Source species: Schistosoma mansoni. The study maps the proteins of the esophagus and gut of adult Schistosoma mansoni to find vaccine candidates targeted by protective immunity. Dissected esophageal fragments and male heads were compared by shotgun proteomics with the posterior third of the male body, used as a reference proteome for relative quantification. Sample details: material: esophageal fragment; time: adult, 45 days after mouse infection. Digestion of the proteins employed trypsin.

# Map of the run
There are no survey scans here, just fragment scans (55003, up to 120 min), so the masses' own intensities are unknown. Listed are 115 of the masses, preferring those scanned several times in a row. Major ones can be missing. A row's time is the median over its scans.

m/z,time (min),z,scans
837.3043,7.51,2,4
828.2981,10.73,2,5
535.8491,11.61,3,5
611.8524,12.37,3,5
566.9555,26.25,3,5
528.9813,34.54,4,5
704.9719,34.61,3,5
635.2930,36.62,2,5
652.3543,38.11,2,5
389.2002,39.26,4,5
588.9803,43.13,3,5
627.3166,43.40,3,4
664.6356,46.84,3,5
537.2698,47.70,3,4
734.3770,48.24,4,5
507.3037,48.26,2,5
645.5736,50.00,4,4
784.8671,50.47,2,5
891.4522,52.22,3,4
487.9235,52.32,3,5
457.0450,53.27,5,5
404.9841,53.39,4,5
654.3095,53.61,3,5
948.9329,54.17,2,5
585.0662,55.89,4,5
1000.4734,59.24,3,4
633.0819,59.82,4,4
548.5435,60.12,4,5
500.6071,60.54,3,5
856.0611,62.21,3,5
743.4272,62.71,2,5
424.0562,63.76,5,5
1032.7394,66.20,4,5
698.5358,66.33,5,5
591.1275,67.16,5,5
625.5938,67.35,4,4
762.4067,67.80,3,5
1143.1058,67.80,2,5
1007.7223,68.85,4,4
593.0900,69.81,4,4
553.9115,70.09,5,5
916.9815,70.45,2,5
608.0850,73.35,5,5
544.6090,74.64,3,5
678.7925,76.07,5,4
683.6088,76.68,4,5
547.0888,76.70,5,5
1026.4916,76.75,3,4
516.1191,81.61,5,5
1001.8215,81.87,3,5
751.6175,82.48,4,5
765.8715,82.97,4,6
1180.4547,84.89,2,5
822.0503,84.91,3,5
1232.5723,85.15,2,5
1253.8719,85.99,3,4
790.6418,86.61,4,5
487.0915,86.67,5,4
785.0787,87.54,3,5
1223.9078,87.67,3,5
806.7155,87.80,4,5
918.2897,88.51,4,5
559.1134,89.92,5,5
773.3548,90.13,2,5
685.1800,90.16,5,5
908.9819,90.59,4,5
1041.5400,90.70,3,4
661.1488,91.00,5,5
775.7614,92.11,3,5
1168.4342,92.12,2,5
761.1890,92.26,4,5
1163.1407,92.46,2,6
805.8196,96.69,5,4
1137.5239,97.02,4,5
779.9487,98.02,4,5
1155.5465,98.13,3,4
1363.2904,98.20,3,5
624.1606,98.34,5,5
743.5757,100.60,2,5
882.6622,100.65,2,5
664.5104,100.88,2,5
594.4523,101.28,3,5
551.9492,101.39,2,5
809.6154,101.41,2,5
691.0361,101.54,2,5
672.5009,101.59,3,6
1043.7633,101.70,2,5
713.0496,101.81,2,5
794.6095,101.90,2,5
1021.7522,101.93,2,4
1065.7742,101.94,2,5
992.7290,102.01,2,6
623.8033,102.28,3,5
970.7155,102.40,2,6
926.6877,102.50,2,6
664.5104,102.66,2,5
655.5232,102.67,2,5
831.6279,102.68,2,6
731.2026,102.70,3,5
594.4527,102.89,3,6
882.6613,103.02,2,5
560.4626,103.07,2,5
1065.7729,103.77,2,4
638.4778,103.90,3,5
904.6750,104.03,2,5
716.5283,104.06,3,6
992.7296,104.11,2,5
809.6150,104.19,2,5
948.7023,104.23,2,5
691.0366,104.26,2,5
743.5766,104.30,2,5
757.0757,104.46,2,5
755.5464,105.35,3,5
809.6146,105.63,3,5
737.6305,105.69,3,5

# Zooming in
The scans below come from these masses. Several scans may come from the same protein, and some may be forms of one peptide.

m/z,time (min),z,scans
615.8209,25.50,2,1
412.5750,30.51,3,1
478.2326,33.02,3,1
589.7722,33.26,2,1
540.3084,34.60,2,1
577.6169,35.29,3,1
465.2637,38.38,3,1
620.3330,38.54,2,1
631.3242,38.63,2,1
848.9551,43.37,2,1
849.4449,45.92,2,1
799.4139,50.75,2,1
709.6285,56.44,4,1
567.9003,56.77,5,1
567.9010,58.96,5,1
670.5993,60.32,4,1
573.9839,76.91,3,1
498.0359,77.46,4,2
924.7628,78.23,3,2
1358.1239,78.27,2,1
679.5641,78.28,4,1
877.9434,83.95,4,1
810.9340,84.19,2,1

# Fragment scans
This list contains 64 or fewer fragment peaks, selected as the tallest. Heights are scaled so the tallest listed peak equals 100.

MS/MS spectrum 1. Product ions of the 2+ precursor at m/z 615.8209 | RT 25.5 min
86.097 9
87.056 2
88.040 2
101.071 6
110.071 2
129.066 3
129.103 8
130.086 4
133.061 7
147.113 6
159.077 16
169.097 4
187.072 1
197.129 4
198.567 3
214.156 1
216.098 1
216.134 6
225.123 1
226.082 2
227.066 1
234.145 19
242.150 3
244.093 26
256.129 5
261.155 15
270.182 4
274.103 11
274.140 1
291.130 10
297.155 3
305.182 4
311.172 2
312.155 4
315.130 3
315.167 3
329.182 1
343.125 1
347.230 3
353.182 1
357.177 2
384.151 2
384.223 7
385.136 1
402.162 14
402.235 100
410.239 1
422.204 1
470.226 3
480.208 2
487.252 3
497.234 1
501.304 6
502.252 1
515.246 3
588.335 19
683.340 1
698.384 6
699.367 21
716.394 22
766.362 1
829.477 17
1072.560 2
Annotation:
y1 147.113
y2 234.145
y3 305.182
y4 402.235
y5 501.304
y6 588.335
y7 716.394
y8 829.477
y10 1072.560
b2 159.077
b3 274.103
b4 402.162
b5 515.246
y1-H2O 129.103
y1-NH3 130.086
y2-H2O 216.134
y4-H2O 384.223
y7-H2O 698.384
y7-NH3 699.367
b4-H2O 384.151
b4-NH3 385.136
b5-H2O 497.234
a5 487.252
internal-PA 169.097
internal-AD 187.072
internal-VP 197.129
internal-QI-CO 214.156
internal-QS 216.098
internal-QI 242.150
internal-DQ 244.093
internal-PAS 256.129
internal-QSV-H2O 297.155
internal-IQS-H2O 311.172
internal-ADQ 315.130
internal-QSV 315.167
internal-IQS 329.182
internal-DQI 357.177
L/I immonium 86.097
D immonium 88.040
Q immonium 101.071
Proposed peptide: SADQIQSVPASK (prob. 99%)
Source protein: Major egg antigen (A0A5K4F2D7)

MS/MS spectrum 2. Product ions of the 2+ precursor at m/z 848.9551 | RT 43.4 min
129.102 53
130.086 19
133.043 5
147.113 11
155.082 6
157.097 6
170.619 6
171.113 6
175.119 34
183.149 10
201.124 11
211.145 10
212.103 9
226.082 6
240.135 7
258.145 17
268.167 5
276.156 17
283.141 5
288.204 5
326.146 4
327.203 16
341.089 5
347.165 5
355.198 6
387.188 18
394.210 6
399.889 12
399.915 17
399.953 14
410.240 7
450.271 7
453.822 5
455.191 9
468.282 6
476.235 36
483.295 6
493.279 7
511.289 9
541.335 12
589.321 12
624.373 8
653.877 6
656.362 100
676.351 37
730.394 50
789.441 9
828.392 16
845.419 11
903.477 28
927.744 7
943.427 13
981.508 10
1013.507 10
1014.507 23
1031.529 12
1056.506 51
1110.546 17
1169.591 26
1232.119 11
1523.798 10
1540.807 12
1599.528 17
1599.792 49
Annotation:
y1 175.119
y6 730.394
y7 845.419
y14 1540.807
b2 157.097
b6 511.289
b7 624.373
y7-NH3 828.392
y8-NH3 943.427
y9-NH3 1056.506
y10-NH3 1169.591
b4-H2O 283.141
b6-H2O 493.279
a2 129.102
a6 483.295
internal-GPI 268.167
internal-SGPI 355.198
Proposed peptide: GVSGPIILDDEVNGRR (prob. 90%)
Source protein: Major egg antigen (A0A5K4F2D7)
Probable co-eluting peptide: KGLELDPNNENC[+57.0215]QQNLSIAEEK (3+, m/z 848.41): y1 147.113, y2 276.156, y4 476.235, b5 541.335, y5 589.321, b6 656.362, y6 676.351, y7 789.441, y8 903.477, b10 1110.546

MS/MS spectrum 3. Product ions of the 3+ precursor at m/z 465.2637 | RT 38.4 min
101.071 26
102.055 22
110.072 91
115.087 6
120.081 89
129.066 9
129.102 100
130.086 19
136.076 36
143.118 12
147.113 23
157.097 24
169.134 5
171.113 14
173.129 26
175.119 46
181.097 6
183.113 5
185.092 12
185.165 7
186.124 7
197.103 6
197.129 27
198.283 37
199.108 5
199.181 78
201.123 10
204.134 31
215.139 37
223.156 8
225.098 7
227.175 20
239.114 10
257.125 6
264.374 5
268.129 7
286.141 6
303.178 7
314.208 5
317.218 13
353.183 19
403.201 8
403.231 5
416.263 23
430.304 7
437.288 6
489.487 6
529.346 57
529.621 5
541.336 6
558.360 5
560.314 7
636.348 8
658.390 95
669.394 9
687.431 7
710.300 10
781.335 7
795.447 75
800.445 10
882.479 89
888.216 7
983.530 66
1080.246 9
Annotation:
y1 175.119
y2 303.178
y3 416.263
y4 529.346
y5 658.390
y6 795.447
y7 882.479
y8 983.530
b2 227.175
b3 314.208
a2 199.181
internal-SP-CO 157.097
internal-PT-CO 171.113
internal-LS-CO 173.129
internal-PT-H2O 181.097
internal-LS-H2O 183.113
internal-SP 185.092
internal-SH-CO 197.103
internal-PT 199.108
internal-LS 201.123
internal-SH 225.098
internal-SPT-H2O 268.129
internal-SPT 286.141
Q immonium 101.071
E immonium 102.055
H immonium 110.072
Proposed peptide: ILSPTSHELLQR (prob. 99%)
Source protein: Vacuolar protein sorting-associated protein 16 homolog (A0A3Q0KKM0)

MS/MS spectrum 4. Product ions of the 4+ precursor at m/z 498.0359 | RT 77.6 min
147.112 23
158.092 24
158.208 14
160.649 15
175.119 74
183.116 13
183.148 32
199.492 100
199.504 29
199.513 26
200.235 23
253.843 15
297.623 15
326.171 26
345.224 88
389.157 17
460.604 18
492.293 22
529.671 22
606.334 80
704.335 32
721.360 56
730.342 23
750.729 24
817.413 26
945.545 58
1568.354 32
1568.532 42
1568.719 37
Annotation:
y1 175.119
y3 345.224
y4 492.293
y5 606.334
y6 721.360
b8 945.545
y1-NH3 158.092
y6-NH3 704.335
y7-NH3 817.413
internal-PLD 326.171
Proposed peptide: LRRGMFALLPLDNFGLR (prob. 90%)
Source protein: Major egg antigen (A0A5K4F2D7)

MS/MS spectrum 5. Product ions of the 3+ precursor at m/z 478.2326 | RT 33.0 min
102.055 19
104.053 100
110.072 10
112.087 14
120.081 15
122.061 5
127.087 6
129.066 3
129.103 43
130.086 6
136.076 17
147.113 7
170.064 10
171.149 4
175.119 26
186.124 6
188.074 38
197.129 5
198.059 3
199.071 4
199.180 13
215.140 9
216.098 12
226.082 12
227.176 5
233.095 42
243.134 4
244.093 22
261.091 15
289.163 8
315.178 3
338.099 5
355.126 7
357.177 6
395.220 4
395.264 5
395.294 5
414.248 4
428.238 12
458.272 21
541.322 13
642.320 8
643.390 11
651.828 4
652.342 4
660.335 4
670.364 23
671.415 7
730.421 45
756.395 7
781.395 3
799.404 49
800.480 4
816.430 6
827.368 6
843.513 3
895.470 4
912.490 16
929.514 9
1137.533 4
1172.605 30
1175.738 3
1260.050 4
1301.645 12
Annotation:
y1 175.119
y2 289.163
y6 816.430
y7 929.514
y9 1172.605
y10 1301.645
b2 261.091
y3-NH3 428.238
y4-NH3 541.322
y5-NH3 670.364
y6-NH3 799.404
y7-NH3 912.490
y10-H2O++ 642.320
a2 233.095
internal-EI-CO 215.140
internal-EN-CO 216.098
internal-EN-H2O 226.082
internal-EI 243.134
internal-EN 244.093
internal-NEI 357.177
E immonium 102.055
M immonium 104.053
R-NH3 immonium 112.087
Proposed peptide: MENEIEEIRNR (prob. 99%)
Source protein: Major egg antigen (A0A5K4F2D7)

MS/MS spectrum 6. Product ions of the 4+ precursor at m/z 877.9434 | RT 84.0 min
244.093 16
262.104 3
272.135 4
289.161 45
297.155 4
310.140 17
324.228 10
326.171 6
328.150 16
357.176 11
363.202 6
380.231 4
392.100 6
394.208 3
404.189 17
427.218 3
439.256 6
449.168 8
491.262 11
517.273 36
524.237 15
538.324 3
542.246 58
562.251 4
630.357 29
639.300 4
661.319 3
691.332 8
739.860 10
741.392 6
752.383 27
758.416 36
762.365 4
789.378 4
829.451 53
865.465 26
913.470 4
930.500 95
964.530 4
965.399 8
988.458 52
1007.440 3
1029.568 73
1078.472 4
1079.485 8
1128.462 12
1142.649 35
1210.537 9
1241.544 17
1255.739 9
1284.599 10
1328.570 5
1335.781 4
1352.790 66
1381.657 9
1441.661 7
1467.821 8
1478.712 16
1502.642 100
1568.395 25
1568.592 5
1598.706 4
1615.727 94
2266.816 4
Annotation:
y2 289.161
y3 404.189
y4 517.273
y5 630.357
y6 758.416
y7 829.451
y8 930.500
y9 1029.568
y10 1142.649
y11 1255.739
y12 1352.790
y13 1467.821
b3 262.104
b10++ 562.251
b11 1210.537
b13 1502.642
b14 1615.727
y2-NH3 272.135
y6-NH3 741.392
y8-NH3 913.470
b3-H2O 244.093
b4-H2O 357.176
internal-PET-H2O 310.140
internal-PLL 324.228
internal-DPL 326.171
internal-PET 328.150
internal-PETV 427.218
internal-DPLL 439.256
internal-PETVD 542.246
internal-PETVDP 639.300
Proposed peptide: SSSLYAEFTHSYEIPETVDPLLVTAQLIDNR (prob. 99%)
Source protein: Major egg antigen (A0A5K4F2D7)

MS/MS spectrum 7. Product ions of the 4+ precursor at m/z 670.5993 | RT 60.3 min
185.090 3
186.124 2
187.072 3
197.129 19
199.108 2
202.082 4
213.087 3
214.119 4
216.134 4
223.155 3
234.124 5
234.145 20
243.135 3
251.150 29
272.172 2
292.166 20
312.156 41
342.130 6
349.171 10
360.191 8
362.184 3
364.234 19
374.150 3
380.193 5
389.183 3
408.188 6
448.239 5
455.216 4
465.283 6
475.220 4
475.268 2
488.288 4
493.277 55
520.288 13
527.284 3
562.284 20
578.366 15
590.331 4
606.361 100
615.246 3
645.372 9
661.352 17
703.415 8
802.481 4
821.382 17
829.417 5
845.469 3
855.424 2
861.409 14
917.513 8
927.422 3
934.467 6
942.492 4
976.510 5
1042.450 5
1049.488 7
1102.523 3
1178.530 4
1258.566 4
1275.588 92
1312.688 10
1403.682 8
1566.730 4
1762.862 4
Annotation:
y2 234.145
y3 349.171
y4 448.239
y5 562.284
y6 661.352
y7 821.382
y8 934.467
y9 1049.488
y10 1178.530
y11 1275.588
y12 1403.682
y15 1762.862
b2 251.150
b3 364.234
b4 493.277
b5 606.361
b6 703.415
b7 802.481
b8 917.513
y2-H2O 216.134
y11-NH3 1258.566
b4-H2O 475.268
a2 223.155
a4 465.283
a5 578.366
internal-DP-CO 185.090
internal-VN-CO 186.124
internal-PV 197.129
internal-DP 213.087
internal-VN 214.119
internal-LE 243.135
internal-YK 292.166
internal-PVD 312.156
internal-PED 342.130
internal-PVY 360.191
internal-HLE-H2O 362.184
internal-C[+57.0215]VN 374.150
internal-HLE 380.193
internal-PEDL 455.216
internal-DPVY 475.220
internal-PVYK 488.288
internal-PEDLC[+57.0215] 615.246
Proposed peptide: LHLEIPVDPVYKPEDLC[+57.0215]VNVDSK (prob. 99%)
Source protein: Major egg antigen (A0A5K4F2D7)

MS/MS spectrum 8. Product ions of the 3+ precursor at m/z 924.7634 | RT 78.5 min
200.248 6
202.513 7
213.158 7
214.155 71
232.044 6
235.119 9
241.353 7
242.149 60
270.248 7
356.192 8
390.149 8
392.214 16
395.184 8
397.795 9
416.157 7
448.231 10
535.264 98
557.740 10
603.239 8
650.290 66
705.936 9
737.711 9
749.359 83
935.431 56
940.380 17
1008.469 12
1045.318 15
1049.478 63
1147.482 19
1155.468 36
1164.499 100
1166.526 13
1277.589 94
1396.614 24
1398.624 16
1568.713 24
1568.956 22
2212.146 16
Annotation:
y3 448.231
y4 535.264
y5 650.290
y6 749.359
y7 935.431
y8 1049.478
y9 1164.499
y10 1277.589
b2 242.149
b3 356.192
b9 1008.469
b12 1396.614
y9-NH3 1147.482
a2 214.155
internal-VI 213.158
internal-PH 235.119
internal-DNW 416.157
Proposed peptide: [+57.0215]-LANTPHTDTWSDVIDNWVDSSWR (prob. 65%)
Source protein: Major egg antigen (A0A5K4F2D7), if the peptide is right

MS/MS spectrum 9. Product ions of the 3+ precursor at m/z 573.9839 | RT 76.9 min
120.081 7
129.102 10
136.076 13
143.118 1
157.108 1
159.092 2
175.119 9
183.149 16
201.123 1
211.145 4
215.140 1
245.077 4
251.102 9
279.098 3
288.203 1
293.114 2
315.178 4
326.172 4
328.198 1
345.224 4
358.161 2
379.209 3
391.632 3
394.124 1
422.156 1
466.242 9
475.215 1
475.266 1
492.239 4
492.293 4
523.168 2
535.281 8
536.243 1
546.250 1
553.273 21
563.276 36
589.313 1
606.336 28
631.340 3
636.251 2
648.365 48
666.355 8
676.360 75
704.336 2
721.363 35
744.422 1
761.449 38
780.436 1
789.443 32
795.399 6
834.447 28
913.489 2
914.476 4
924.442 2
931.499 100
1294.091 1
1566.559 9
Relative to scan 4, this peptide measures about 269.18 Da lighter. Recurring here: scan 4's y1, y3, y4, y5 and y6. Shifted by that mass: scan 4's b8 to 676.360 (b6 here).
Annotation:
y1 175.119
y2 288.203
y3 345.224
y4 492.293
y5 606.336
y6 721.363
y7 834.447
y8 931.499
b4 492.239
b5 563.276
b6 676.360
b7 789.443
y1-H2O 157.108
y3-NH3 328.198
y4-NH3 475.266
y5-NH3 589.313
y6-NH3 704.336
y8-H2O 913.489
y8-NH3 914.476
b4-NH3 475.215
b5-NH3 546.250
a5 535.281
a6 648.365
a7 761.449
internal-LP-CO 183.149
internal-LP 211.145
internal-PLD 326.172
F immonium 120.081
Proposed peptide: RGMFALLPLDNFGLR (prob. 99%)
Source protein: Major egg antigen (A0A5K4F2D7)
Probable co-eluting peptide: DYDELYEEISSGFR (3+, m/z 574.92): b2 279.098, y3 379.209, b3 394.124, y4 466.242, b4 523.168, y5 553.273, b5 636.251, y6 666.355, y7 795.399, y8 924.442

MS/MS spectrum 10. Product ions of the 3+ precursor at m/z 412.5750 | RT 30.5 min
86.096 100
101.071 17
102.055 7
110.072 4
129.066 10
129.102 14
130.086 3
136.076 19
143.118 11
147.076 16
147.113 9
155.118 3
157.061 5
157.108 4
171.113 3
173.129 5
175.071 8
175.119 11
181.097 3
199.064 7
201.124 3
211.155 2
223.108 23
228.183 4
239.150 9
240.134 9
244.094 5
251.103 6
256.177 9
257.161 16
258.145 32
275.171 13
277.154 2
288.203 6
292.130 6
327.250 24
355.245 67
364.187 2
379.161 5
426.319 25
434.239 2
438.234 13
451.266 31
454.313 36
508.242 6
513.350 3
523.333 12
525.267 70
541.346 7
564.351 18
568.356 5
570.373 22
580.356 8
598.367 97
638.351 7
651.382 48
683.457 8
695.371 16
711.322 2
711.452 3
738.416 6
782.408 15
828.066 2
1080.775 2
Annotation:
y1 147.113
y2 275.171
y3 438.234
y4 525.267
y5 638.351
y6 695.371
y7 782.408
b2 256.177
b3 355.245
b4 454.313
b5 541.346
b6 598.367
b7 711.452
y1-H2O 129.102
y1-NH3 130.086
y2-H2O 257.161
y2-NH3 258.145
y4-NH3 508.242
b2-NH3 239.150
b5-H2O 523.333
b6-H2O 580.356
a2 228.183
a3 327.250
a4 426.319
a5 513.350
a6 570.373
a7 683.457
internal-GI-CO 143.118
internal-GI 171.113
internal-IS-CO 173.129
internal-IS 201.124
internal-SY-CO 223.108
internal-SY 251.103
internal-YQ 292.130
internal-ISY 364.187
internal-SYQ 379.161
L/I immonium 86.096
Q immonium 101.071
Y immonium 136.076
Proposed peptide: RVVVSGISYQK (prob. 99%)
Source protein: Major egg antigen (A0A5K4F2D7)

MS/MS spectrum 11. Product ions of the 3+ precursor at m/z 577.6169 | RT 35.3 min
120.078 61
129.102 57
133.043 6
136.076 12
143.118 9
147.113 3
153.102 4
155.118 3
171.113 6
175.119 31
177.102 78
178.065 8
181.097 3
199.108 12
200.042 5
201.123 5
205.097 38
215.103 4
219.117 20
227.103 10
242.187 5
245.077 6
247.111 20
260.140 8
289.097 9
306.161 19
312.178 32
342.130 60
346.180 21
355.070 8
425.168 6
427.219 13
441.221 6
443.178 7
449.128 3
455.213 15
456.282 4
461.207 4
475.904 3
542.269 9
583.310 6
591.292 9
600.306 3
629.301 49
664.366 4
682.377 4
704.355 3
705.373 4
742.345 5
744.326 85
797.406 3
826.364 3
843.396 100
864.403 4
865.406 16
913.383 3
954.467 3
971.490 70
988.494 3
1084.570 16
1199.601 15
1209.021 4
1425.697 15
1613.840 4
Annotation:
y1 175.119
y2 312.178
y3 441.221
y4 542.269
y5 629.301
y6 744.326
y7 843.396
y8 971.490
y9 1084.570
y10 1199.601
y10++ 600.306
y12 1425.697
y12+++ 475.904
b2 205.097
y7-NH3 826.364
y8-NH3 954.467
b7-H2O 742.345
a2 177.102
internal-TP-CO 171.113
internal-TP-H2O 181.097
internal-TP 199.108
internal-VD 215.103
internal-PE 227.103
internal-IK 242.187
internal-ED 245.077
internal-PED 342.130
internal-TPED 443.178
internal-PEDI 455.213
internal-DIKV 456.282
internal-PEDIK 583.310
internal-PEDIKV 682.377
Proposed peptide: GFTPEDIKVDSTEHR (prob. 99%)
Source protein: Major egg antigen (A0A5K4F2D7)

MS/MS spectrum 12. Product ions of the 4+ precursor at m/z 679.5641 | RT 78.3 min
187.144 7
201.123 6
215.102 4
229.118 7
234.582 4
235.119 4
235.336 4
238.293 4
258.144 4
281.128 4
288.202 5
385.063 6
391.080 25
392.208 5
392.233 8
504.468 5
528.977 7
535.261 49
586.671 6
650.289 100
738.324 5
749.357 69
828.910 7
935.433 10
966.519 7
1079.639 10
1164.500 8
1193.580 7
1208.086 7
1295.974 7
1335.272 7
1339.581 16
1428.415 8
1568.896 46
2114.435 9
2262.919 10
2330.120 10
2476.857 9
Annotation:
y4 535.261
y5 650.289
y6 749.357
y7 935.433
y9 1164.500
b12 1339.581
internal-ID-CO 201.123
internal-DV 215.102
internal-ID 229.118
internal-PH 235.119
Proposed peptide: LANTPHTDTWSDVIDNWVDSSWR (prob. 90%)
Source protein: Major egg antigen (A0A5K4F2D7)

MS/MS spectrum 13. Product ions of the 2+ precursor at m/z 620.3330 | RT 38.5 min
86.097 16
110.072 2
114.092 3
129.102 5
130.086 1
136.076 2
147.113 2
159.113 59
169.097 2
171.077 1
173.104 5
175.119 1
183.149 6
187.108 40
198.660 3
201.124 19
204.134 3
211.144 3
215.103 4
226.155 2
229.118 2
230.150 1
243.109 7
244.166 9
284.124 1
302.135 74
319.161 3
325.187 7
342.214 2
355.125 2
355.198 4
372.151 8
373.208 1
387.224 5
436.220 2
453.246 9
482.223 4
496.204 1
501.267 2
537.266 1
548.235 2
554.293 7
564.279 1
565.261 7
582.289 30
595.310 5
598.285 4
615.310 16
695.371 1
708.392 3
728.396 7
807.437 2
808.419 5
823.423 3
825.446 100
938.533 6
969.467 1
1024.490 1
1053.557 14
Annotation:
y1 147.113
y2 244.166
y3 373.208
y4 501.267
y5 615.310
y6 728.396
y7 825.446
y8 938.533
y9 1053.557
b2 187.108
b3 302.135
y1-H2O 129.102
y1-NH3 130.086
y2-H2O 226.155
y3-H2O 355.198
y5-NH3 598.285
y7-H2O 807.437
y7-NH3 808.419
b2-H2O 169.097
b3-H2O 284.124
a2 159.113
internal-IP-CO 183.149
internal-DI-CO 201.124
internal-IP 211.144
internal-VD 215.103
internal-DI 229.118
internal-NQ 243.109
internal-PIN 325.187
internal-NQE 372.151
internal-PINQ 453.246
internal-PINQE 582.289
L/I immonium 86.097
Proposed peptide: SVDIPINQEPK (prob. 99%)
Source protein: Major egg antigen (A0A5K4F2D7)

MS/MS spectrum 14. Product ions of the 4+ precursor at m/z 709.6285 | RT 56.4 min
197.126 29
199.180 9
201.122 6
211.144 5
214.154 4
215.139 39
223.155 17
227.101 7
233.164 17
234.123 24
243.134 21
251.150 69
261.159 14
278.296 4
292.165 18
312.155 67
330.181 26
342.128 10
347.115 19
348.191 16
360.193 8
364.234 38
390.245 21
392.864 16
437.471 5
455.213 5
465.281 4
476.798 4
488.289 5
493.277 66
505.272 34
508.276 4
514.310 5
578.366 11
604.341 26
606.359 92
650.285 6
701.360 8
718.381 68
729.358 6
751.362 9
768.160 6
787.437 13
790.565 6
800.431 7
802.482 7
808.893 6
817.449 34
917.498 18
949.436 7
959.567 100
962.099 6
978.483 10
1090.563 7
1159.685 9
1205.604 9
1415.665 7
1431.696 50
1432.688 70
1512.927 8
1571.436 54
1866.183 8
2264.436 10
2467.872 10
Compared with scan 7, this peptide measures about 156.12 Da heavier. Shared peaks include that scan's b2, b3, b4, b5, b7 and b8. Moved by the same mass: that scan's y4 to 604.341 (y5 here), y8 to 1090.563 (y9 here), y9 to 1205.604 (y10 here), y11 to 1431.696 (y12 here).
Annotation:
y3 390.245
y4 505.272
y5 604.341
y6 718.381
y7 817.449
y9 1090.563
y10 1205.604
y12 1431.696
b2 251.150
b3 364.234
b4 493.277
b5 606.359
b7 802.482
b8 917.498
y6-NH3 701.360
y7-NH3 800.431
a2 223.155
a4 465.281
a5 578.366
internal-IP 211.144
internal-LE-CO 215.139
internal-PE 227.101
internal-LE 243.134
internal-YK 292.165
internal-PVD 312.155
internal-PED 342.128
internal-PVY 360.193
internal-PEDL 455.213
internal-PVYK 488.289
internal-PVDPV 508.276
y12 isotope 1432.688
Proposed peptide: LHLEIPVDPVYKPEDLC[+57.0215]VNVDSKR (prob. 90%)
Source protein: Major egg antigen (A0A5K4F2D7)

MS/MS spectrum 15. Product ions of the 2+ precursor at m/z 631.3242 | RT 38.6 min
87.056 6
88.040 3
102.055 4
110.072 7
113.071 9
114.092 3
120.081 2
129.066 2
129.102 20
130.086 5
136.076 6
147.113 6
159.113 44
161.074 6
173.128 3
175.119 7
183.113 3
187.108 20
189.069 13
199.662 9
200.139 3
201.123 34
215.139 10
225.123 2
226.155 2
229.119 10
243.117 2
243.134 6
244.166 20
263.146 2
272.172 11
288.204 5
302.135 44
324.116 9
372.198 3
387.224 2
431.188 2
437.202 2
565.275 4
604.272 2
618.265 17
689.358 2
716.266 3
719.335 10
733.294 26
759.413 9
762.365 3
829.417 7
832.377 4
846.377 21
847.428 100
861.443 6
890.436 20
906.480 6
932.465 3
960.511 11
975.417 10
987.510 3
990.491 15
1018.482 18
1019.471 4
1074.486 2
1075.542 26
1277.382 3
Against scan 13, this peptide measures about 21.98 Da heavier. Recurring here: scan 13's b2, b3, y1 and y2. Moved by the same mass: that scan's y7 to 847.428, y8 to 960.511, y9 to 1075.542.
Annotation:
y1 147.113
y2 244.166
y7 847.428
y8 960.511
y9 1075.542
b2 187.108
b3 302.135
b9 1018.482
y1-H2O 129.102
y1-NH3 130.086
y2-H2O 226.155
y7-H2O 829.417
a2 159.113
a9 990.491
internal-DI-CO 201.123
internal-DI 229.119
internal-PINQE[+21.9819] 604.272
N immonium 87.056
D immonium 88.040
Proposed peptide: SVDIPINQEPK + a sodium ion in place of a proton (+21.982 Da) (site open) (prob. 90%)
Source protein: Major egg antigen (A0A5K4F2D7)

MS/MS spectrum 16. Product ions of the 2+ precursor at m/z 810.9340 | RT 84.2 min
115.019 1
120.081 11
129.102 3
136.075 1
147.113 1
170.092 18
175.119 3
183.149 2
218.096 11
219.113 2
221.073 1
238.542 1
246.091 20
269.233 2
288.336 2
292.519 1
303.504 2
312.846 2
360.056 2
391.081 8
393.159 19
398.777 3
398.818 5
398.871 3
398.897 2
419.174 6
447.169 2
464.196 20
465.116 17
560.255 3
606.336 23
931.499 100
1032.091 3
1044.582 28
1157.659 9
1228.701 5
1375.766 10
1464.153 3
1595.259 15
Against scan 9, the neutral mass is about 99.08 Da lighter. Recurring here: scan 9's y1, y5 and y8. Moved by the same mass: scan 9's b4 to 393.159 (b3 here), b5 to 464.196 (b4 here).
Annotation:
y1 175.119
y5 606.336
y8 931.499
y9 1044.582
y10 1157.659
y11 1228.701
y12 1375.766
b2 246.091
b3 393.159
b4 464.196
a2 218.096
internal-FA 219.113
F immonium 120.081
Proposed peptide: [+57.0215]-GMFALLPLDNFGLR (prob. 70%)
Source protein: Major egg antigen (A0A5K4F2D7), if the peptide is right

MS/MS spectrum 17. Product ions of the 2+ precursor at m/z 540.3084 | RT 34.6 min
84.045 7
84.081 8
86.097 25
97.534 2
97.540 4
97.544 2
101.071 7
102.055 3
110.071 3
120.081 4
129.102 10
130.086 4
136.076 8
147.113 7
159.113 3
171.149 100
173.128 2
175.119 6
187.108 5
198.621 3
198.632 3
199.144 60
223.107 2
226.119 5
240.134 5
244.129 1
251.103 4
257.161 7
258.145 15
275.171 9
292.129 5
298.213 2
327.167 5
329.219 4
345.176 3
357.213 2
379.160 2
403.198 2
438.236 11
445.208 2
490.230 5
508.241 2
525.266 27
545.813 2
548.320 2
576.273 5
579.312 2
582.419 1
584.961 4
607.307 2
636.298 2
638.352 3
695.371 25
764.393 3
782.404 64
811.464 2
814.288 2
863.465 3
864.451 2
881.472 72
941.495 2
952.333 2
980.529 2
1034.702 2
Against scan 10, this peptide measures about 156.10 Da lighter. Recurring here: that scan's y1, y2, y3, y4, y5, y6 and y7. Moved by the same mass: scan 10's b3 to 199.144 (b2 here), b4 to 298.213 (b3 here).
Annotation:
y1 147.113
y2 275.171
y3 438.236
y4 525.266
y5 638.352
y6 695.371
y7 782.404
y8 881.472
b2 199.144
b3 298.213
y1-H2O 129.102
y1-NH3 130.086
y2-H2O 257.161
y2-NH3 258.145
y4-NH3 508.241
y7-H2O 764.393
y8-H2O 863.465
y8-NH3 864.451
a2 171.149
internal-VS-CO 159.113
internal-VS 187.108
internal-SY-CO 223.107
internal-VSG-H2O 226.119
internal-VSG 244.129
internal-SY 251.103
internal-YQ 292.129
internal-SGIS 345.176
internal-VSGI 357.213
internal-SYQ 379.160
Q-NH3 immonium 84.045
K-NH3 immonium 84.081
L/I immonium 86.097
Q immonium 101.071
Y immonium 136.076
Proposed peptide: VVVSGISYQK (prob. 99%)
Source protein: Major egg antigen (A0A5K4F2D7)

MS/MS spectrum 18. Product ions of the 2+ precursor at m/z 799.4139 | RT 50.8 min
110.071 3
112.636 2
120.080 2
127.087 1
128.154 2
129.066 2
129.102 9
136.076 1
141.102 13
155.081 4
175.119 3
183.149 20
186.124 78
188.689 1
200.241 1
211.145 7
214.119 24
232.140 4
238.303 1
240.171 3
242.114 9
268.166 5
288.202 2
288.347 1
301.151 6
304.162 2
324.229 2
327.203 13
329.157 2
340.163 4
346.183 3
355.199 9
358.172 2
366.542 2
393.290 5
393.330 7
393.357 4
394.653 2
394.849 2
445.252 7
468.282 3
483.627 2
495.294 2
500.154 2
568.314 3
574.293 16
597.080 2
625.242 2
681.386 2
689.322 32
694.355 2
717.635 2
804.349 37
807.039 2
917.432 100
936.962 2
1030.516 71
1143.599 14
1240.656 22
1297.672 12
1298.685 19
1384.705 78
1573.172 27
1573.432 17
Annotation:
y1 175.119
y2 232.140
y3 346.183
y4 445.252
y5 574.293
y6 689.322
y7 804.349
y8 917.432
y9 1030.516
y10 1143.599
y11 1240.656
y12 1297.672
y13 1384.705
b2 214.119
b3 301.151
b4 358.172
b6 568.314
b7 681.386
y3-NH3 329.157
b4-H2O 340.163
a2 186.124
internal-GP-CO 127.087
internal-GP 155.081
internal-PI-CO 183.149
internal-PI 211.145
internal-SGP 242.114
internal-GPI 268.166
internal-PII 324.229
internal-SGPI 355.199
y12 isotope 1298.685
Proposed peptide: [+57.0215]-GVSGPIILDDEVNGR (prob. 70%)
Source protein: Major egg antigen (A0A5K4F2D7), if the peptide is right

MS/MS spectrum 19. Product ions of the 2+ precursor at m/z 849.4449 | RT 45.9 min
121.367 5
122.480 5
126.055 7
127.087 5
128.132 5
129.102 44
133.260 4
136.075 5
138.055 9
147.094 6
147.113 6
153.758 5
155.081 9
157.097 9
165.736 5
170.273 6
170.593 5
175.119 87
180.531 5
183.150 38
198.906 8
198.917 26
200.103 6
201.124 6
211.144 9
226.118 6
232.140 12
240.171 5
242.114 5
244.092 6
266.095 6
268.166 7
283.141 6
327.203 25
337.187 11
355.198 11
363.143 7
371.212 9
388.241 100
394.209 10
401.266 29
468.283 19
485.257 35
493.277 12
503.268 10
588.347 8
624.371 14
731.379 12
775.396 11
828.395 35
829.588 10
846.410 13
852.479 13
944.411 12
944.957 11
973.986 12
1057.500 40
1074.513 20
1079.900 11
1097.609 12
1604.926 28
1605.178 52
Compared with scan 2, the neutral mass is about 0.98 Da heavier. The peaks in common include scan 2's b2, b7 and y1. Shifted by that mass: that scan's y6 to 731.379, y7 to 846.410.
Annotation:
y1 175.119
y3 388.241
y4 503.268
y6 731.379
y7 846.410
y9 1074.513
b2 157.097
b7 624.371
b9 852.479
y3-NH3 371.212
y4-H2O 485.257
y7-H2O 828.395
y8-NH3 944.411
y9-NH3 1057.500
b3-H2O 226.118
b4-H2O 283.141
b6-H2O 493.277
a2 129.102
internal-GP-CO 127.087
internal-GP 155.081
internal-PI-CO 183.150
internal-PI 211.144
internal-SGP 242.114
internal-GPI 268.166
internal-SGPI 355.198
Proposed peptide: GVSGPIILDDEVN[+0.9840]GRR (prob. 90%)
Source protein: Major egg antigen (A0A5K4F2D7)

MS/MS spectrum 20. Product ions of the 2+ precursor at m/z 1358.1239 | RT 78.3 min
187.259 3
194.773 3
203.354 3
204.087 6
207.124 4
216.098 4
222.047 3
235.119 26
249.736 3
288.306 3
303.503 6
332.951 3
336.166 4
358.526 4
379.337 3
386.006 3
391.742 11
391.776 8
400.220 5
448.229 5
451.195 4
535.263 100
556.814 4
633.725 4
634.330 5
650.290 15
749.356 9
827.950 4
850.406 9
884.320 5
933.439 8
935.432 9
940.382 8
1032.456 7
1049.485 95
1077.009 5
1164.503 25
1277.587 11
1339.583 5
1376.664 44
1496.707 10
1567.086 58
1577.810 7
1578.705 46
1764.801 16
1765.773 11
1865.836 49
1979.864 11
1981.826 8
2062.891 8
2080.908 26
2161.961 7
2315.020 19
The same neutral mass as scan 12, at another charge and at about the same time. Recurring here: that scan's b12, y4, y5, y6, y7 and y9.
Annotation:
y3 448.229
y4 535.263
y5 650.290
y6 749.356
y7 935.432
y8 1049.485
y9 1164.503
y10 1277.587
y11 1376.664
y13 1578.705
y14 1764.801
y15 1865.836
y15++ 933.439
b4 400.220
b6 634.330
b8 850.406
b12 1339.583
y8-NH3 1032.456
internal-PH-CO 207.124
internal-NT 216.098
internal-PH 235.119
internal-TPH 336.166
internal-PHTD 451.195
Proposed peptide: LANTPHTDTWSDVIDNWVDSSWR (prob. 99%)
Source protein: Major egg antigen (A0A5K4F2D7)

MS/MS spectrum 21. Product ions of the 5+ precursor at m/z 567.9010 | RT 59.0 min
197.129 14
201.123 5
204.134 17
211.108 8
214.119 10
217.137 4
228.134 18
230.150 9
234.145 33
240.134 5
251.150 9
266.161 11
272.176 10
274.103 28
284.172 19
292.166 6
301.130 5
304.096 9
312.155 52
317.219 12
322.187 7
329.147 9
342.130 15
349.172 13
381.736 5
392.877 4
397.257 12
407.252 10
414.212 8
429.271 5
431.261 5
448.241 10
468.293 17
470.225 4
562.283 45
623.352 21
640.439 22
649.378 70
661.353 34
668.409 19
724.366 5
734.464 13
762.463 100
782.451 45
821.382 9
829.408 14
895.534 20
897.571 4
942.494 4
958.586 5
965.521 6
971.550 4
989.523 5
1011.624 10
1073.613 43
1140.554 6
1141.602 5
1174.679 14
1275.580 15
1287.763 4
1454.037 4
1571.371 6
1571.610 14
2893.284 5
Compared with scan 7, the neutral mass is about 156.10 Da heavier. The peaks in common include scan 7's y2, y3, y4, y5, y6, y7 and y11. Moved by the same mass: that scan's b2 to 407.252 (b3 here), b4 to 649.378 (b5 here), b5 to 762.463 (b6 here), b7 to 958.586 (b8 here), b8 to 1073.613 (b9 here).
Annotation:
y2 234.145
y3 349.172
y4 448.241
y5 562.283
y6 661.353
y7 821.382
y11 1275.580
b3 407.252
b5 649.378
b6 762.463
b6++ 381.736
b8 958.586
b9 1073.613
a6 734.464
internal-PV 197.129
internal-VN 214.119
internal-LH 251.150
internal-YK 292.166
internal-PVD 312.155
internal-NVD 329.147
internal-PED 342.130
internal-KPED 470.225
Proposed peptide: RLHLEIPVDPVYKPEDLC[+57.0215]VNVDSK (prob. 99%)
Source protein: Major egg antigen (A0A5K4F2D7)

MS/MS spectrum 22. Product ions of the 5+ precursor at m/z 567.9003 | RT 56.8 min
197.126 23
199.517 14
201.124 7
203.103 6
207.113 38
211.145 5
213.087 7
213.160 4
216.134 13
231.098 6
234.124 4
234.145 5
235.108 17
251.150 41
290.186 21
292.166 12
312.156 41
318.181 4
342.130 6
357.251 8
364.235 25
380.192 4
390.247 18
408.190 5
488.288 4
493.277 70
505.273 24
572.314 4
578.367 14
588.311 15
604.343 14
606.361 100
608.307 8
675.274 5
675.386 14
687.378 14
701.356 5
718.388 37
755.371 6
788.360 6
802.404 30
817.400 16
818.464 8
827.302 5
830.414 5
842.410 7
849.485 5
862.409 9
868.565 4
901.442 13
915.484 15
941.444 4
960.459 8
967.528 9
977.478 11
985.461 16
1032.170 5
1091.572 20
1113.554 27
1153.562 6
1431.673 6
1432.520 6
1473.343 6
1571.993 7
Same neutral mass as scan 14, at another charge and at about the same time. Recurring here: that scan's b2, b3, b4, b5, y3, y4, y5 and y6.
Annotation:
y3 390.247
y4 505.273
y5 604.343
y6 718.388
y8 977.478
b2 251.150
b3 364.235
b4 493.277
b5 606.361
y6-NH3 701.356
y8-NH3 960.459
a5 578.367
internal-PVD 312.156
internal-PED 342.130
internal-HLE 380.192
internal-PVYK 488.288
Proposed peptide: LHLEIPVDPVYKPEDLC[+57.0215]VNVDSKR (prob. 90%)
Source protein: Major egg antigen (A0A5K4F2D7)

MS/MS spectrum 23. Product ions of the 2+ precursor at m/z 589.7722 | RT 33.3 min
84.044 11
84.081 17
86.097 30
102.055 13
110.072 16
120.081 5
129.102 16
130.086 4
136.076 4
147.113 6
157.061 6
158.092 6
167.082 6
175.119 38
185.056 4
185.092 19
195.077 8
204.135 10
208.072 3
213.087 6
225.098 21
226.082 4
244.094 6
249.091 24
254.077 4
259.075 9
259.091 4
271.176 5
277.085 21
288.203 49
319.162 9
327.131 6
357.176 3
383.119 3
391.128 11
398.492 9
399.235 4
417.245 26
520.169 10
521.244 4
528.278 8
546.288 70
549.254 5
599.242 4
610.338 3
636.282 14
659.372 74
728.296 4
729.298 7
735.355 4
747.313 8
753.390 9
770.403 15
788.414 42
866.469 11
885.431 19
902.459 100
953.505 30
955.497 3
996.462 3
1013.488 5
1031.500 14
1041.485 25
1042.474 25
Annotation:
y1 175.119
y2 288.203
y3 417.245
y4 546.288
y5 659.372
y6 788.414
y7 902.459
y8 1031.500
b2 277.085
b3 391.128
b4 520.169
y1-NH3 158.092
y2-NH3 271.176
y3-H2O 399.235
y4-H2O 528.278
y6-H2O 770.403
y7-NH3 885.431
y8-H2O 1013.488
b2-CH4SO 213.087
b2-H2O 259.075
b3-CH4SO 327.131
a2 249.091
internal-EN-H2O 226.082
internal-EN 244.094
internal-EE 259.091
internal-NEI 357.176
E-H2O immonium 84.044
L/I immonium 86.097
E immonium 102.055
Proposed peptide: M[+15.9949]ENEIEEIR (prob. 99%)
Source protein: Major egg antigen (A0A5K4F2D7)

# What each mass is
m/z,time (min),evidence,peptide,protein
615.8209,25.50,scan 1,SADQIQSVPASK,Major egg antigen (A0A5K4F2D7)
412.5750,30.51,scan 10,RVVVSGISYQK,Major egg antigen (A0A5K4F2D7)
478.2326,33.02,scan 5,MENEIEEIRNR,Major egg antigen (A0A5K4F2D7)
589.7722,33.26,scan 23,M[+15.9949]ENEIEEIR,Major egg antigen (A0A5K4F2D7)
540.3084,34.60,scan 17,VVVSGISYQK,Major egg antigen (A0A5K4F2D7)
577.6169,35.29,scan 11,GFTPEDIKVDSTEHR,Major egg antigen (A0A5K4F2D7)
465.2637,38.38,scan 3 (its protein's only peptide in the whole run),ILSPTSHELLQR,Vacuolar protein sorting-associated protein 16 homolog (A0A3Q0KKM0) (rests on one peptide)
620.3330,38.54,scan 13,SVDIPINQEPK,Major egg antigen (A0A5K4F2D7)
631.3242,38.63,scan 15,SVDIPINQEPK with a sodium ion in place of a proton (+21.982 Da) (unlocalised),Major egg antigen (A0A5K4F2D7)
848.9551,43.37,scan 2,GVSGPIILDDEVNGRR,Major egg antigen (A0A5K4F2D7)
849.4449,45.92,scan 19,GVSGPIILDDEVN[+0.9840]GRR,Major egg antigen (A0A5K4F2D7)
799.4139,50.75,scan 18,[+57.0215]-GVSGPIILDDEVNGR (uncertain),"Major egg antigen (A0A5K4F2D7), if the peptide is right"
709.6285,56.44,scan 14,LHLEIPVDPVYKPEDLC[+57.0215]VNVDSKR,Major egg antigen (A0A5K4F2D7)
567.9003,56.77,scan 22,LHLEIPVDPVYKPEDLC[+57.0215]VNVDSKR,Major egg antigen (A0A5K4F2D7)
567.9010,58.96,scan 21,RLHLEIPVDPVYKPEDLC[+57.0215]VNVDSK,Major egg antigen (A0A5K4F2D7)
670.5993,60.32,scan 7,LHLEIPVDPVYKPEDLC[+57.0215]VNVDSK,Major egg antigen (A0A5K4F2D7)
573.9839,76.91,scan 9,RGMFALLPLDNFGLR,Major egg antigen (A0A5K4F2D7)
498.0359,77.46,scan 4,LRRGMFALLPLDNFGLR,Major egg antigen (A0A5K4F2D7)
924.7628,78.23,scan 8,[+57.0215]-LANTPHTDTWSDVIDNWVDSSWR (uncertain),"Major egg antigen (A0A5K4F2D7), if the peptide is right"
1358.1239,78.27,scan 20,LANTPHTDTWSDVIDNWVDSSWR,Major egg antigen (A0A5K4F2D7)
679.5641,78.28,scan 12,LANTPHTDTWSDVIDNWVDSSWR,Major egg antigen (A0A5K4F2D7)
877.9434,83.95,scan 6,SSSLYAEFTHSYEIPETVDPLLVTAQLIDNR,Major egg antigen (A0A5K4F2D7)
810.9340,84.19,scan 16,[+57.0215]-GMFALLPLDNFGLR (uncertain),"Major egg antigen (A0A5K4F2D7), if the peptide is right"

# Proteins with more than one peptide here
- Scans 1, 2, 4, 5, 6, 7, 9, 10, 11, 12, 13, 14, 15, 17, 19, 20, 21, 22 and 23: 15 peptides of Major egg antigen (A0A5K4F2D7). These scans cover residues 11-21, 46-68, 77-93, 106-116, 154-168, 241-252, 258-307 and 316-346 of its 364 residues. Scans 8, 16 and 18 may belong here too.